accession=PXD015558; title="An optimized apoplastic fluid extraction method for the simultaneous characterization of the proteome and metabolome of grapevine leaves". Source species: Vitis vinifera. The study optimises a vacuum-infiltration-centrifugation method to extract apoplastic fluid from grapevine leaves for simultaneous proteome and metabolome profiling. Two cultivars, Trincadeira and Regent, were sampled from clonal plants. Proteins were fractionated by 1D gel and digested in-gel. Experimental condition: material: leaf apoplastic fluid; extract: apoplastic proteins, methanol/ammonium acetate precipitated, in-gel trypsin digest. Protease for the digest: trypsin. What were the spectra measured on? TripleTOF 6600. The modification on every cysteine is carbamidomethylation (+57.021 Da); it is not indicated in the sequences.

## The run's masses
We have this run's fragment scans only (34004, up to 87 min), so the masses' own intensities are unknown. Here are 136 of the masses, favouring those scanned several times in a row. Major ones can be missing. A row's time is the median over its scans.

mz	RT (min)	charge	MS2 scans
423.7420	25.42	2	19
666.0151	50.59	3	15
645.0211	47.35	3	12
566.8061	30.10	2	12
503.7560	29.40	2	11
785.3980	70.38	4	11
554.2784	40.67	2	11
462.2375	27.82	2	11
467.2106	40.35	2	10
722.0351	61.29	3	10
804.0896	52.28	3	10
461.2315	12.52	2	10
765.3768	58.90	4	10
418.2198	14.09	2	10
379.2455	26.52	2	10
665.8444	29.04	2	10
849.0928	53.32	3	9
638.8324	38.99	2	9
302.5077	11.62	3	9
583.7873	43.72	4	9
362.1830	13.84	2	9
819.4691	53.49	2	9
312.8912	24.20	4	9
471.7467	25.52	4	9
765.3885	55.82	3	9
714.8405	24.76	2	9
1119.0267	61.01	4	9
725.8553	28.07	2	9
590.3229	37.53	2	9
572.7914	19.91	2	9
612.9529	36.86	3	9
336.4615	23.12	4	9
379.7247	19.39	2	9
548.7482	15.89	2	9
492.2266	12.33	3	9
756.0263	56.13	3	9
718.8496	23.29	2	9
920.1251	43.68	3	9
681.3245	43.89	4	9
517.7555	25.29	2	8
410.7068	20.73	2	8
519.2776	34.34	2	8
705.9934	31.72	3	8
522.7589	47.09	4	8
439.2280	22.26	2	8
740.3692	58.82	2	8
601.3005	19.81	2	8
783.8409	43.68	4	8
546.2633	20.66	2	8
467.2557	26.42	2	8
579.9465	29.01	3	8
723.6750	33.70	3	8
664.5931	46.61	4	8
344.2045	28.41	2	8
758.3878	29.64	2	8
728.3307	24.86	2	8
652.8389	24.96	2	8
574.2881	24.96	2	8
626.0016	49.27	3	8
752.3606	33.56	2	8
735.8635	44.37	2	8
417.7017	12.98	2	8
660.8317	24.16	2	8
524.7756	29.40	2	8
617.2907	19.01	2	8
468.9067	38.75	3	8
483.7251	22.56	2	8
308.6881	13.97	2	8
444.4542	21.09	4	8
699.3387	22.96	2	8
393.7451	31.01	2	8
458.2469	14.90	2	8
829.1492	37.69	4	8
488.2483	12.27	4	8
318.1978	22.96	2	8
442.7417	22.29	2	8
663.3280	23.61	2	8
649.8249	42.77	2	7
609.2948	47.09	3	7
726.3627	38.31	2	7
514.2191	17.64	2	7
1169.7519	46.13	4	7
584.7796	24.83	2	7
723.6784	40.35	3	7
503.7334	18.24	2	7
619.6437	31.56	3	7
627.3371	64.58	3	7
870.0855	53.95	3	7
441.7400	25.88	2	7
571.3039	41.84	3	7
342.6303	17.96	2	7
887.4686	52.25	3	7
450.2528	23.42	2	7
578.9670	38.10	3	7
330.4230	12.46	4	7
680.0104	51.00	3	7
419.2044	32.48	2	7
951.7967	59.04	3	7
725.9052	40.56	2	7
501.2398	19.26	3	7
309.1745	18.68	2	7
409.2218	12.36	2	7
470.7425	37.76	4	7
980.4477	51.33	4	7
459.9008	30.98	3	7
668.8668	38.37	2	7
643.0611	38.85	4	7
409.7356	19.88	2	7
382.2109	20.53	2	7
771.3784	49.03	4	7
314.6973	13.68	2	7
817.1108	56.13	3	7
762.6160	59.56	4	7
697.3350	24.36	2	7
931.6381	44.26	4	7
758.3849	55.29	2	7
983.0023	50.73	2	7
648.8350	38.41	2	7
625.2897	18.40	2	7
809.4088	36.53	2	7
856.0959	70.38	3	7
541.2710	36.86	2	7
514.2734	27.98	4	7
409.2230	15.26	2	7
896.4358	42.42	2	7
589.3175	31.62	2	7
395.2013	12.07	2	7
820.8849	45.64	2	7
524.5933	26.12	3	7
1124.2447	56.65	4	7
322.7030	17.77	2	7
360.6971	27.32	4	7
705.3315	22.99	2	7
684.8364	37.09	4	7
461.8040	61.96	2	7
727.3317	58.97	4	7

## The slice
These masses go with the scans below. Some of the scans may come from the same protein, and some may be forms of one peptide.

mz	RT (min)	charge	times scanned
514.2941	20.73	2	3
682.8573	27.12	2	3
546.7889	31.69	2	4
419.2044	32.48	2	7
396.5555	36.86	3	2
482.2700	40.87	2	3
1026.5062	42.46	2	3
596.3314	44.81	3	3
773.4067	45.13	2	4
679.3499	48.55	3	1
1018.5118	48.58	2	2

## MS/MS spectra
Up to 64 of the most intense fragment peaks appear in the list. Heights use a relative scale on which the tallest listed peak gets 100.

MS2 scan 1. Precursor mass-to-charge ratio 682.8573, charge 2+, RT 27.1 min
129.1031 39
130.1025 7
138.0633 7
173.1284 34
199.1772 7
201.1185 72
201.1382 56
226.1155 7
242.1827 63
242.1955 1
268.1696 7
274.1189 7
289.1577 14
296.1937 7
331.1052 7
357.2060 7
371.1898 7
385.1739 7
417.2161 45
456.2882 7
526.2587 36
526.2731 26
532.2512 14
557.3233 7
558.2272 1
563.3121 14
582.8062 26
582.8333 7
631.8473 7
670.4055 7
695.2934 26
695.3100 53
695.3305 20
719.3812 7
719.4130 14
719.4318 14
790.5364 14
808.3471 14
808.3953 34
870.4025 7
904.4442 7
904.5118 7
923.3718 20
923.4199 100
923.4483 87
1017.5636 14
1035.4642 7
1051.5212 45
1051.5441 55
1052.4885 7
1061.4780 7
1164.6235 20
Labelled peaks: 289.1577 y3, 417.2161 y4, 532.2512 y5, 695.3100 y6, 808.3953 y7, 923.4199 y8, 1051.5212 y9, 526.2587 y9²⁺, 1164.6235 y10, 582.8062 y10²⁺, 201.1185 b2, 557.3233 b5, 670.4055 b6, 296.1937 b3-H2O, 173.1284 a2, 242.1827 internal-IK
Candidates, best first: {"TVIKDIYDQGGR": "90%"}
From: GDSL esterase/lipase (VitviT2T_000616, A0ABY9BD96)

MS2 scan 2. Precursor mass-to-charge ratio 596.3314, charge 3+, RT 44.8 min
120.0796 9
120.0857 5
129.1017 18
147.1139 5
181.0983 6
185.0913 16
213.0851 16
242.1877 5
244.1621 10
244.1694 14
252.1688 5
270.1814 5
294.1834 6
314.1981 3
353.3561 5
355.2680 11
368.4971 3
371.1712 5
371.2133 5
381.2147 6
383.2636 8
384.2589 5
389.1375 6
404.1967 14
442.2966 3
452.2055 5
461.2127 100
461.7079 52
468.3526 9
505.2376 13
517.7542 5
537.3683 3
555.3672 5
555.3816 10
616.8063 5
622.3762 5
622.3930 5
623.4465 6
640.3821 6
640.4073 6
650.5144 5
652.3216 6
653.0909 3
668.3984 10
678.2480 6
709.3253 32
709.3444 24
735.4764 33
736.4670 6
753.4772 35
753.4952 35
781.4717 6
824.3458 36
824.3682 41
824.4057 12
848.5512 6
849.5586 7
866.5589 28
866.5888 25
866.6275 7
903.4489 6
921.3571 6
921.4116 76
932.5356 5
Labelled peaks: 147.1139 y1, 244.1621 y2, 404.1967 y3, 505.2376 y4, 652.3216 y5, 709.3253 y6, 824.3682 y7, 921.4116 y8, 461.2127 y8²⁺, 517.7542 y9²⁺, 616.8063 y11²⁺, 242.1877 b2, 355.2680 b3, 468.3526 b4, 555.3816 b5, 753.4952 b7, 866.5589 b8, 129.1017 y1-H2O, 452.2055 y8-H2O²⁺, 537.3683 b5-H2O, 735.4764 b7-H2O, 736.4670 b7-NH3, 848.5512 b8-H2O, 849.5586 b8-NH3, 185.0913 internal-SP, 213.0851 internal-PD, 442.2966 internal-KLIS, 678.2480 internal-PDGFTC, 120.0796 imm. F, 461.7079 y8²⁺ 13C
Candidates, best first: {"IKLISPTLPDGFTCPK": "99%"}
From: CO(2)-response secreted protease (VitviT2T_027926, A0ABY9DTG7)

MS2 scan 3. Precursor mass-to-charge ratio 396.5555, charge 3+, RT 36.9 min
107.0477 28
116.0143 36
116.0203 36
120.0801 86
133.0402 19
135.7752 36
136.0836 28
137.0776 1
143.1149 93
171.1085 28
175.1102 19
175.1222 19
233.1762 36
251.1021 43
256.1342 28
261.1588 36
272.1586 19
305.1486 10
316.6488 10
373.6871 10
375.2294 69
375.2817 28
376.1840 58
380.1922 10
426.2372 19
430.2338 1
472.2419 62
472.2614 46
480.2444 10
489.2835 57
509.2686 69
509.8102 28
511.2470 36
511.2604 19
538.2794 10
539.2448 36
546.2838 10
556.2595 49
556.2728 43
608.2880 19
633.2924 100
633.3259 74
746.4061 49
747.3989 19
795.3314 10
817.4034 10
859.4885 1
Labelled peaks: 175.1222 y1, 546.2838 y4, 633.3259 y5, 746.4061 y6, 373.6871 y6²⁺, 859.4885 y7, 430.2338 y7²⁺, 509.2686 y9²⁺, 171.1085 b2, 143.1149 a2, 272.1586 internal-SAL, 120.0801 imm. F, 747.3989 y6 13C
Candidates, best first: {"AVSALLSSFHR": "85%"}
From: CYTH domain-containing protein (VIT_11s0118g00440, F6HCH5)

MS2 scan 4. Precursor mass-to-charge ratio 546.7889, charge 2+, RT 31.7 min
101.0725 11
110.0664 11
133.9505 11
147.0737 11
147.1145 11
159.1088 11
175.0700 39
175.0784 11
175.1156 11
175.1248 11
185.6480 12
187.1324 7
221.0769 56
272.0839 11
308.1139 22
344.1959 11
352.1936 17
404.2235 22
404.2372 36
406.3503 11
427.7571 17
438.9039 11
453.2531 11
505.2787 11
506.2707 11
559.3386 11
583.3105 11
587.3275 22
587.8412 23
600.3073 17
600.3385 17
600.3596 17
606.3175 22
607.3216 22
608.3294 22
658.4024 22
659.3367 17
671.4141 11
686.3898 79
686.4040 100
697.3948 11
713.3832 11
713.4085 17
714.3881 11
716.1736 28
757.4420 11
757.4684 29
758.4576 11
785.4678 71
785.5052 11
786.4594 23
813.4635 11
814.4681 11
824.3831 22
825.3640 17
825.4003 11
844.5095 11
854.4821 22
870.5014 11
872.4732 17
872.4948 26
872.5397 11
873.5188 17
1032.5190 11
Labelled peaks: 221.0769 y2, 308.1139 y3, 587.3275 b5, 686.4040 b6, 785.4678 b7, 872.4948 b8, 854.4821 b8-H2O, 427.7571 b8-H2O²⁺, 559.3386 a5, 658.4024 a6, 757.4684 a7, 844.5095 a8, 344.1959 internal-PFV, 786.4594 b7 13C
Candidates, best first: {"VRSPFVVSSD": "90%"}
From: CO(2)-response secreted protease (VitviT2T_027926, A0ABY9DTG7)
Looks chimeric with: TIHTFLVGCTTSAAR/3 at m/z 545.61, with 175.1156 y1, 352.1936 b3, 404.2235 y4, 453.2531 b4, 505.2787 y5, 600.3073 b5, 606.3175 y6, 713.4085 b6

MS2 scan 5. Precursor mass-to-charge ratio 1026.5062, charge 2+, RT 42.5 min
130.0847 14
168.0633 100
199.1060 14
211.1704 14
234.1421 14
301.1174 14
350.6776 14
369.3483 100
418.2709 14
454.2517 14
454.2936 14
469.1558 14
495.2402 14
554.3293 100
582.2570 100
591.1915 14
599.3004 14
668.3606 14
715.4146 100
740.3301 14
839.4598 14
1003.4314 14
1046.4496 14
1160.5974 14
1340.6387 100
Labelled peaks: 234.1421 y2, 418.2709 y4, 715.4146 y7, 1340.6387 y12, 599.3004 b6, 130.0847 y1-NH3, 469.1558 b5-NH3, 582.2570 b6-NH3
Candidates, best first: {"NANADLISNM[+15.9949]NYPSIAISK": "90%"}
From: CO(2)-response secreted protease (VitviT2T_027926, A0ABY9DTG7)

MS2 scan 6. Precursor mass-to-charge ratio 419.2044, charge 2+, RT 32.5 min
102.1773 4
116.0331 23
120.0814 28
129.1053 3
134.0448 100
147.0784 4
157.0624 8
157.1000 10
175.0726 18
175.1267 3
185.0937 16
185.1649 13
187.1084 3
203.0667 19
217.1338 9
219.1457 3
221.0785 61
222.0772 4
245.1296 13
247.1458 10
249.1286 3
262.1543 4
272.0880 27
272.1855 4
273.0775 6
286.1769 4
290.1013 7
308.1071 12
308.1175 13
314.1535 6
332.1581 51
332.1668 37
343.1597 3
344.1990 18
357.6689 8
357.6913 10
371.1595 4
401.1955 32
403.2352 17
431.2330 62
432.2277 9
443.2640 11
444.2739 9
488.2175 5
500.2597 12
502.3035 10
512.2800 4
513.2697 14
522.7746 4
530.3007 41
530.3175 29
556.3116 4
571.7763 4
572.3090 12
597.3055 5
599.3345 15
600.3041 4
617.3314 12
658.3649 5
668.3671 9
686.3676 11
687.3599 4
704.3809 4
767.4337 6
Against scan 4, the neutral mass is about 255.17 Da lighter. The peaks in common include scan 4's y2 and y3. Moved by the same mass: that scan's b5 to 332.1581 (b3 here), b6 to 431.2330 (b4 here), b7 to 530.3007 (b5 here), b8 to 617.3314 (b6 here).
Labelled peaks: 134.0448 y1, 221.0785 y2, 308.1071 y3, 185.0937 b2, 332.1581 b3, 431.2330 b4, 530.3007 b5, 617.3314 b6, 116.0331 y1-H2O, 203.0667 y2-H2O, 290.1013 y3-H2O, 314.1535 b3-H2O, 512.2800 b5-H2O, 599.3345 b6-H2O, 686.3676 b7-H2O, 157.1000 a2, 403.2352 a4, 502.3035 a5, 147.0784 internal-SS-CO, 157.0624 internal-SS-H2O, 175.0726 internal-SS, 187.1084 internal-VS, 217.1338 internal-PF-CO, 245.1296 internal-PF, 247.1458 internal-FV, 286.1769 internal-VVS, 344.1990 internal-PFV, 443.2640 internal-PFVV, 120.0814 imm. F, 687.3599 b7-H2O 13C
Candidates, best first: {"SPFVVSSD": "99%"}
From: CO(2)-response secreted protease (VitviT2T_027926, A0ABY9DTG7)

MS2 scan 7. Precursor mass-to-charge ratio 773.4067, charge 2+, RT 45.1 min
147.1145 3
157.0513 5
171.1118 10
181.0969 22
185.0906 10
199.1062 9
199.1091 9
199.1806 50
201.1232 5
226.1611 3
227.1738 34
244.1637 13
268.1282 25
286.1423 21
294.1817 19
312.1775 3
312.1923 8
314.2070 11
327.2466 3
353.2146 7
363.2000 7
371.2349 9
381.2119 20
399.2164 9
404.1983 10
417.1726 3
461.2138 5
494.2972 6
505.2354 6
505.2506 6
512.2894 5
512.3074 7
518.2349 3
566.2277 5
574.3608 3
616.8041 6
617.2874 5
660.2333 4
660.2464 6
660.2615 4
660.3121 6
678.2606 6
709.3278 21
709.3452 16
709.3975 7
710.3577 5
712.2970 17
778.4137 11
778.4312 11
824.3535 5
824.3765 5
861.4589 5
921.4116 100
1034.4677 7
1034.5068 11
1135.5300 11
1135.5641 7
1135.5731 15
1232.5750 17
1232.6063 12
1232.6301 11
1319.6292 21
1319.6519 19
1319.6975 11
Compared with scan 2, this peptide measures about 241.17 Da lighter. Recurring here: that scan's y2, y3, y4, y6, y7, y8, y8²⁺ and y11²⁺. Moved by the same mass: scan 2's b4 to 227.1738 (b2 here), b5 to 314.2070 (b3 here).
Labelled peaks: 147.1145 y1, 244.1637 y2, 404.1983 y3, 505.2506 y4, 709.3278 y6, 824.3535 y7, 921.4116 y8, 461.2138 y8²⁺, 1034.5068 y9, 1135.5300 y10, 1232.6063 y11, 616.8041 y11²⁺, 1319.6292 y12, 660.3121 y12²⁺, 227.1738 b2, 314.2070 b3, 512.3074 b5, 494.2972 b5-H2O, 199.1806 a2, 171.1118 internal-PT-CO, 181.0969 internal-PT-H2O, 185.0906 internal-SP, 199.1062 internal-PT, 201.1232 internal-IS, 268.1282 internal-SPT-H2O, 286.1423 internal-SPT, 294.1817 internal-PTL-H2O, 312.1923 internal-PTL, 417.1726 internal-PDGF, 678.2606 internal-PDGFTC
Candidates, best first: {"LISPTLPDGFTCPK": "99%"}
From: CO(2)-response secreted protease (VitviT2T_027926, A0ABY9DTG7)

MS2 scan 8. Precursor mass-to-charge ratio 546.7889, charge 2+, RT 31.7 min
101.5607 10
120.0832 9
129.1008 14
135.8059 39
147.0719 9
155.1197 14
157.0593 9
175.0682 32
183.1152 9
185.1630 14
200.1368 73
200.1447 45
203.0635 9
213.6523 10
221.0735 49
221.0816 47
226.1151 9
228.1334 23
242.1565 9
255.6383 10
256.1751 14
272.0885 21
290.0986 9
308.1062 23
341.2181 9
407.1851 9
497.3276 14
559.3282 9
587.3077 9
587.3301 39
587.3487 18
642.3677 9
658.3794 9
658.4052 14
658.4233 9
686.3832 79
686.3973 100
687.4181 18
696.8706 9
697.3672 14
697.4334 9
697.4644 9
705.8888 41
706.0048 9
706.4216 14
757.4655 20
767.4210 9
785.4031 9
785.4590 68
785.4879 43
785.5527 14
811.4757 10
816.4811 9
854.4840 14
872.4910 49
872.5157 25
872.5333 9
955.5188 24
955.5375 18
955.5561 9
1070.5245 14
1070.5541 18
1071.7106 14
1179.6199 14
Same precursor as scan 4 and at about the same time. Shared peaks include scan 4's b5, b6, b7, b8, y2 and y3.
Labelled peaks: 221.0735 y2, 308.1062 y3, 407.1851 y4, 256.1751 b2, 587.3301 b5, 686.3973 b6, 785.4590 b7, 872.4910 b8, 203.0635 y2-H2O, 290.0986 y3-H2O, 854.4840 b8-H2O, 559.3282 a5, 658.4052 a6, 757.4655 a7, 120.0832 imm. F
Candidates, best first: {"VRSPFVVSSD": "99%"}
From: CO(2)-response secreted protease (VitviT2T_027926, A0ABY9DTG7)

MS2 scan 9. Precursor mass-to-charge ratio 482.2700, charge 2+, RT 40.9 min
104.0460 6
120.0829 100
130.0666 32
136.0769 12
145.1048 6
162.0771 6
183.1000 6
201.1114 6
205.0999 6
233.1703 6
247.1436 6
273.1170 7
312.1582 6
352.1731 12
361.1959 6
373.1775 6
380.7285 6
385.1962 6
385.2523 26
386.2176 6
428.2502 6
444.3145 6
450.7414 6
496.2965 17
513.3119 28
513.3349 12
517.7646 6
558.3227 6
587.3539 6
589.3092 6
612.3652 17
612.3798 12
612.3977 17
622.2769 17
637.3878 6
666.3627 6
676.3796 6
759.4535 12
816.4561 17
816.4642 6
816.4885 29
Labelled peaks: 385.2523 y3, 513.3119 y4, 612.3798 y5, 759.4535 y6, 816.4642 y7, 205.0999 b2, 352.1731 b3, 496.2965 y4-NH3, 247.1436 internal-FV, 120.0829 imm. F
Candidates, best first: {"FGFVQPLR": "90%"}
From: GDSL esterase/lipase (VitviT2T_000616, A0ABY9BD96)

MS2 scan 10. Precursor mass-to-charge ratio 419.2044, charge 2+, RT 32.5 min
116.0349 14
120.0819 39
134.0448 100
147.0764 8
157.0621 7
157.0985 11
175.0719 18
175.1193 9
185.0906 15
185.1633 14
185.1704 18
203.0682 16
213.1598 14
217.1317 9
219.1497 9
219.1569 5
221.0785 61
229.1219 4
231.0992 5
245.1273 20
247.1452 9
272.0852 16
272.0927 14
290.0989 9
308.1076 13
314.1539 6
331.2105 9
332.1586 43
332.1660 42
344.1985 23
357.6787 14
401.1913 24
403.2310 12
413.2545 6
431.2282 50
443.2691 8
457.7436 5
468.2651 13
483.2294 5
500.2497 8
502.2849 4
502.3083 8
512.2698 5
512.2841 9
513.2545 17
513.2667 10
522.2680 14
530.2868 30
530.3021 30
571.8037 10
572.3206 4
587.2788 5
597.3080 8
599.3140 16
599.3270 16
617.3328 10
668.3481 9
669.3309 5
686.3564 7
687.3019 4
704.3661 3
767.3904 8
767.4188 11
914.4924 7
Same precursor as scan 6 and at about the same time. The peaks in common include that scan's b2, b3, b4, b5, b6, y1, y2 and y3.
Labelled peaks: 134.0448 y1, 221.0785 y2, 308.1076 y3, 185.0906 b2, 332.1586 b3, 431.2282 b4, 530.3021 b5, 617.3328 b6, 704.3661 b7, 116.0349 y1-H2O, 203.0682 y2-H2O, 290.0989 y3-H2O, 314.1539 b3-H2O, 512.2841 b5-H2O, 599.3140 b6-H2O, 686.3564 b7-H2O, 157.0985 a2, 403.2310 a4, 502.3083 a5, 147.0764 internal-SS-CO, 157.0621 internal-SS-H2O, 175.0719 internal-SS, 217.1317 internal-PF-CO, 219.1497 internal-FV-CO, 245.1273 internal-PF, 247.1452 internal-FV, 344.1985 internal-PFV, 443.2691 internal-PFVV, 120.0819 imm. F
Candidates, best first: {"SPFVVSSD": "99%"}
From: CO(2)-response secreted protease (VitviT2T_027926, A0ABY9DTG7)

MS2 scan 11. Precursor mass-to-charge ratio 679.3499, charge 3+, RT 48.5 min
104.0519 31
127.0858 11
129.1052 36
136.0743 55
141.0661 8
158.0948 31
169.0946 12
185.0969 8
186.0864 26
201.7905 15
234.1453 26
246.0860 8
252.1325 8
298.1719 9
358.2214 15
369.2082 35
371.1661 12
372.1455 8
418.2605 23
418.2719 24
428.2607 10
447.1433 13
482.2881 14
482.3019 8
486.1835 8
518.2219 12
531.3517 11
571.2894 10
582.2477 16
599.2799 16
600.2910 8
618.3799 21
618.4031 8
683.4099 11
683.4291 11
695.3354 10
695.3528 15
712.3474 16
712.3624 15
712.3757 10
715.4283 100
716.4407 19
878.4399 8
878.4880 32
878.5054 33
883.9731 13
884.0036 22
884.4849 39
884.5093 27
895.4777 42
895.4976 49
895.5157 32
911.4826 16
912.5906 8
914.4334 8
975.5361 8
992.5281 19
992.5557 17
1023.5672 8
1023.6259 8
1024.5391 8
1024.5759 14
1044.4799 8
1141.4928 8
Against scan 5, this peptide measures about 15.97 Da lighter. Recurring here: scan 5's y2, y4 and y7.
Labelled peaks: 234.1453 y2, 418.2605 y4, 531.3517 y5, 618.3799 y6, 715.4283 y7, 358.2214 y7²⁺, 878.5054 y8, 992.5281 y9, 186.0864 b2, 371.1661 b4, 486.1835 b5, 599.2799 b6, 712.3624 b7, 1044.4799 b10, 129.1052 y1-H2O, 975.5361 y9-NH3, 582.2477 b6-NH3, 695.3354 b7-NH3, 1141.4928 b11-NH3, 158.0948 a2, 571.2894 a6, 246.0860 internal-NM, 298.1719 internal-PSI, 369.2082 internal-PSIA, 372.1455 internal-ANAD, 482.3019 internal-PSIAI, 104.0519 imm. M, 136.0743 imm. Y, 600.2910 b6 13C, 716.4407 y7 13C
Candidates, best first: {"NANADLISNMNYPSIAISK": "90%"}
From: CO(2)-response secreted protease (VitviT2T_027926, A0ABY9DTG7)

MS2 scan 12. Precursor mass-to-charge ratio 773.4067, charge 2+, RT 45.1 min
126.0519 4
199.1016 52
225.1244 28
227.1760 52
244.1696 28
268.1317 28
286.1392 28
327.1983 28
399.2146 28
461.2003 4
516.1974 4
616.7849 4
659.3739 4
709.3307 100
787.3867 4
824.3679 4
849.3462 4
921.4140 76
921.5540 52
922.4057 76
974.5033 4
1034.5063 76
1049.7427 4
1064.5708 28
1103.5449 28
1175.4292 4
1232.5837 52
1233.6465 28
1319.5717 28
The same precursor as scan 7 and at about the same time. Shared peaks include that scan's b2, y2, y6, y7, y8, y9 and y11.
Labelled peaks: 244.1696 y2, 709.3307 y6, 824.3679 y7, 921.4140 y8, 461.2003 y8²⁺, 1034.5063 y9, 1232.5837 y11, 616.7849 y11²⁺, 227.1760 b2, 268.1317 internal-SPT-H2O, 286.1392 internal-SPT, 922.4057 y8 13C
Candidates, best first: {"LISPTLPDGFTCPK": "99%"}
From: CO(2)-response secreted protease (VitviT2T_027926, A0ABY9DTG7)

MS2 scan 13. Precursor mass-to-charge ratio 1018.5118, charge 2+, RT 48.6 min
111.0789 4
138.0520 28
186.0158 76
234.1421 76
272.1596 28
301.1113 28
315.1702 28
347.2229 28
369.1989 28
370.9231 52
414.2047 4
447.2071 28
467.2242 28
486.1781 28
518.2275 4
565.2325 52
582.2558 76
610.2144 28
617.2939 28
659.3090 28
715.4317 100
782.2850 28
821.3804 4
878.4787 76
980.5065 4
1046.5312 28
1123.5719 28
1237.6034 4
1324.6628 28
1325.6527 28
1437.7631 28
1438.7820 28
The same neutral mass as scan 11, in a different charge state and at about the same time. Shared peaks include scan 11's b5, y2 and y7.
Labelled peaks: 234.1421 y2, 347.2229 y3, 715.4317 y7, 878.4787 y8, 1123.5719 y10, 1237.6034 y11, 1324.6628 y12, 1437.7631 y13, 486.1781 b5, 582.2558 b6-NH3, 272.1596 internal-SIA, 301.1113 internal-NAD, 1325.6527 y12 13C, 1438.7820 y13 13C
Candidates, best first: {"NANADLISNMNYPSIAISK": "99%"}
From: CO(2)-response secreted protease (VitviT2T_027926, A0ABY9DTG7)

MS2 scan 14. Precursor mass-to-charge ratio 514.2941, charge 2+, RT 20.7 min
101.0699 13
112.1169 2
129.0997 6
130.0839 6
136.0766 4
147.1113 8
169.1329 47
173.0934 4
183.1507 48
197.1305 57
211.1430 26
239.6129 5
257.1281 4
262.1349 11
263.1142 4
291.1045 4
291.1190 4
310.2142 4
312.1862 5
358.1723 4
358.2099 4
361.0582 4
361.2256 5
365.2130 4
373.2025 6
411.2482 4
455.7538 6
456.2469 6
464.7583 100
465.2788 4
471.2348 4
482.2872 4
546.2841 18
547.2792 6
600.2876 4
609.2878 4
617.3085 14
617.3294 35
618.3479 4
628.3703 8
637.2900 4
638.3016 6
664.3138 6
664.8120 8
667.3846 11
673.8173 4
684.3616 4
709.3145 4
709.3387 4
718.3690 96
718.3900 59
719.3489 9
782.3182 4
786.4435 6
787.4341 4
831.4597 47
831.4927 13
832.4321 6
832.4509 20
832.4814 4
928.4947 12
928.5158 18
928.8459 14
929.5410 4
Labelled peaks: 147.1113 y1, 262.1349 y2, 546.2841 y5, 617.3294 y6, 718.3690 y7, 831.4597 y8, 928.5158 y9, 464.7583 y9²⁺, 197.1305 b2, 310.2142 b3, 411.2482 b4, 482.2872 b5, 667.3846 b7, 129.0997 y1-H2O, 130.0839 y1-NH3, 600.2876 y6-NH3, 455.7538 y9-H2O²⁺, 456.2469 y9-NH3²⁺, 169.1329 a2, 173.0934 internal-TA, 183.1507 internal-PI-CO, 211.1430 internal-PI, 257.1281 internal-AGQ, 312.1862 internal-PIT, 358.1723 internal-TAGQ, 101.0699 imm. Q, 547.2792 y5 13C, 832.4509 y8 13C
Candidates, best first: {"VPITAGQVDK": "99%"}
From: GDSL esterase/lipase (VitviT2T_000616, A0ABY9BD96)

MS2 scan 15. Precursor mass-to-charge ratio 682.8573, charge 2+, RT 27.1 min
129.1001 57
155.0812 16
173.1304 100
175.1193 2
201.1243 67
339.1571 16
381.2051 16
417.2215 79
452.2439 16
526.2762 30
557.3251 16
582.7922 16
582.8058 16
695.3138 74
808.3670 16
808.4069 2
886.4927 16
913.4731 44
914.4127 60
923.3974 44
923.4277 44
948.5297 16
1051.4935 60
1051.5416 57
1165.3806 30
Same precursor as scan 1 and at about the same time. Shared peaks include that scan's b2, b5, y4, y6, y7, y8 and y10²⁺.
Labelled peaks: 175.1193 y1, 417.2215 y4, 695.3138 y6, 808.4069 y7, 923.4277 y8, 582.8058 y10²⁺, 201.1243 b2, 557.3251 b5, 339.1571 y6-H2O²⁺, 173.1304 a2
Candidates, best first: {"TVIKDIYDQGGR": "90%"}
From: GDSL esterase/lipase (VitviT2T_000616, A0ABY9BD96)

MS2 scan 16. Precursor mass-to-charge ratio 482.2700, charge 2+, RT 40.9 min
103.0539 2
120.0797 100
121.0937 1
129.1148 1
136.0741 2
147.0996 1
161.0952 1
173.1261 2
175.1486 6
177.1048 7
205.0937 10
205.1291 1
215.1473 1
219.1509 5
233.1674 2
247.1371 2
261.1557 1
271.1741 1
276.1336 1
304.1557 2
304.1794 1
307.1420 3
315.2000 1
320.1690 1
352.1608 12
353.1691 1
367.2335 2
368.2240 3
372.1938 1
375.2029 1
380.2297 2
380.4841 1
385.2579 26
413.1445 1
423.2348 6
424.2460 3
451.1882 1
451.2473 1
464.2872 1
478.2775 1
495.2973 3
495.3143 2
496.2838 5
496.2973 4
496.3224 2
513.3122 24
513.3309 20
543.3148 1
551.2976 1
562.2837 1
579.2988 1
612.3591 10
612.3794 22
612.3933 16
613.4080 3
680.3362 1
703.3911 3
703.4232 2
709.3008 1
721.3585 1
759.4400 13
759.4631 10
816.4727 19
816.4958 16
Same precursor as scan 9 and at about the same time. Recurring here: scan 9's b2, y3, y4, y5, y6 and y7.
Labelled peaks: 385.2579 y3, 513.3122 y4, 612.3794 y5, 759.4400 y6, 380.2297 y6²⁺, 816.4727 y7, 205.0937 b2, 352.1608 b3, 451.2473 b4, 579.2988 b5, 271.1741 y2-NH3, 368.2240 y3-NH3, 495.2973 y4-H2O, 496.2838 y4-NH3, 562.2837 b5-NH3, 177.1048 a2, 423.2348 a4, 551.2976 a5, 375.2029 internal-FVQ, 120.0797 imm. F, 129.1148 imm. R, 353.1691 b3 13C, 424.2460 a4 13C
Candidates, best first: {"FGFVQPLR": "90%"}
From: GDSL esterase/lipase (VitviT2T_000616, A0ABY9BD96)

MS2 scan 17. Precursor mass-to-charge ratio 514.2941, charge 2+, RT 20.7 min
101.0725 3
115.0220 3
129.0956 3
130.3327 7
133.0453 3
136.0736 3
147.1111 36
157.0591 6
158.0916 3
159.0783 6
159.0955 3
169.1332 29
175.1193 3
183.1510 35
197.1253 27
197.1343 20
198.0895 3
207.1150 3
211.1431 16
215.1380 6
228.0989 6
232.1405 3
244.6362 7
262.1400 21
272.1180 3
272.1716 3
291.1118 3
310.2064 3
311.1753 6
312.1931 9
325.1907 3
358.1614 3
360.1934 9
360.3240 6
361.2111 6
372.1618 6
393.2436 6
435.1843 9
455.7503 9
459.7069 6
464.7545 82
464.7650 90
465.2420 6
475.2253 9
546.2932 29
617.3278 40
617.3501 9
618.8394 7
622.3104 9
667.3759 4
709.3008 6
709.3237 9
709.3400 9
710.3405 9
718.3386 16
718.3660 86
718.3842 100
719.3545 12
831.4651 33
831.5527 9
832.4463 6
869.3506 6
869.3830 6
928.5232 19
The same precursor as scan 14 and at about the same time. The peaks in common include scan 14's y1, y2, y5, y6, y7, y8, y9 and y9²⁺.
Labelled peaks: 147.1111 y1, 262.1400 y2, 361.2111 y3, 546.2932 y5, 617.3278 y6, 718.3660 y7, 831.4651 y8, 928.5232 y9, 464.7545 y9²⁺, 197.1253 b2, 310.2064 b3, 667.3759 b7, 455.7503 y9-H2O²⁺, 393.2436 b4-H2O, 169.1332 a2, 183.1510 internal-PI-CO, 211.1431 internal-PI, 215.1380 internal-IT, 312.1931 internal-PIT, 101.0725 imm. Q
Candidates, best first: {"VPITAGQVDK": "99%"}
From: GDSL esterase/lipase (VitviT2T_000616, A0ABY9BD96)

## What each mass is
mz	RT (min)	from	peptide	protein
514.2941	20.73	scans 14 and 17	VPITAGQVDK	GDSL esterase/lipase (A0ABY9BD96)
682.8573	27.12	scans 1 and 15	TVIKDIYDQGGR	GDSL esterase/lipase (A0ABY9BD96)
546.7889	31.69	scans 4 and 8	VRSPFVVSSD	CO(2)-response secreted protease (A0ABY9DTG7)
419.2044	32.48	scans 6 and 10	SPFVVSSD	CO(2)-response secreted protease (A0ABY9DTG7)
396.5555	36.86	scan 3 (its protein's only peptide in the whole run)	AVSALLSSFHR	CYTH domain-containing protein (F6HCH5) (rests on one peptide)
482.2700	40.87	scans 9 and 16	FGFVQPLR	GDSL esterase/lipase (A0ABY9BD96)
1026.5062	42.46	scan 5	NANADLISNM[+15.9949]NYPSIAISK	CO(2)-response secreted protease (A0ABY9DTG7)
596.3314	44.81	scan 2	IKLISPTLPDGFTCPK	CO(2)-response secreted protease (A0ABY9DTG7)
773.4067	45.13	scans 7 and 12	LISPTLPDGFTCPK	CO(2)-response secreted protease (A0ABY9DTG7)
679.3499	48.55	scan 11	NANADLISNMNYPSIAISK	CO(2)-response secreted protease (A0ABY9DTG7)
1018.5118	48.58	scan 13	NANADLISNMNYPSIAISK	CO(2)-response secreted protease (A0ABY9DTG7)

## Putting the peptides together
- Scans 1, 9, 14, 15, 16 and 17: 3 peptides of GDSL esterase/lipase (VitviT2T_000616, A0ABY9BD96). These scans cover residues 202-213, 233-242 and 295-302 of its 383 residues.
- Scans 2, 4, 5, 6, 7, 8, 10, 11, 12 and 13: 5 peptides of CO(2)-response secreted protease (VitviT2T_027926, A0ABY9DTG7). These scans cover residues 642-676 and 759-768 of its 768 residues.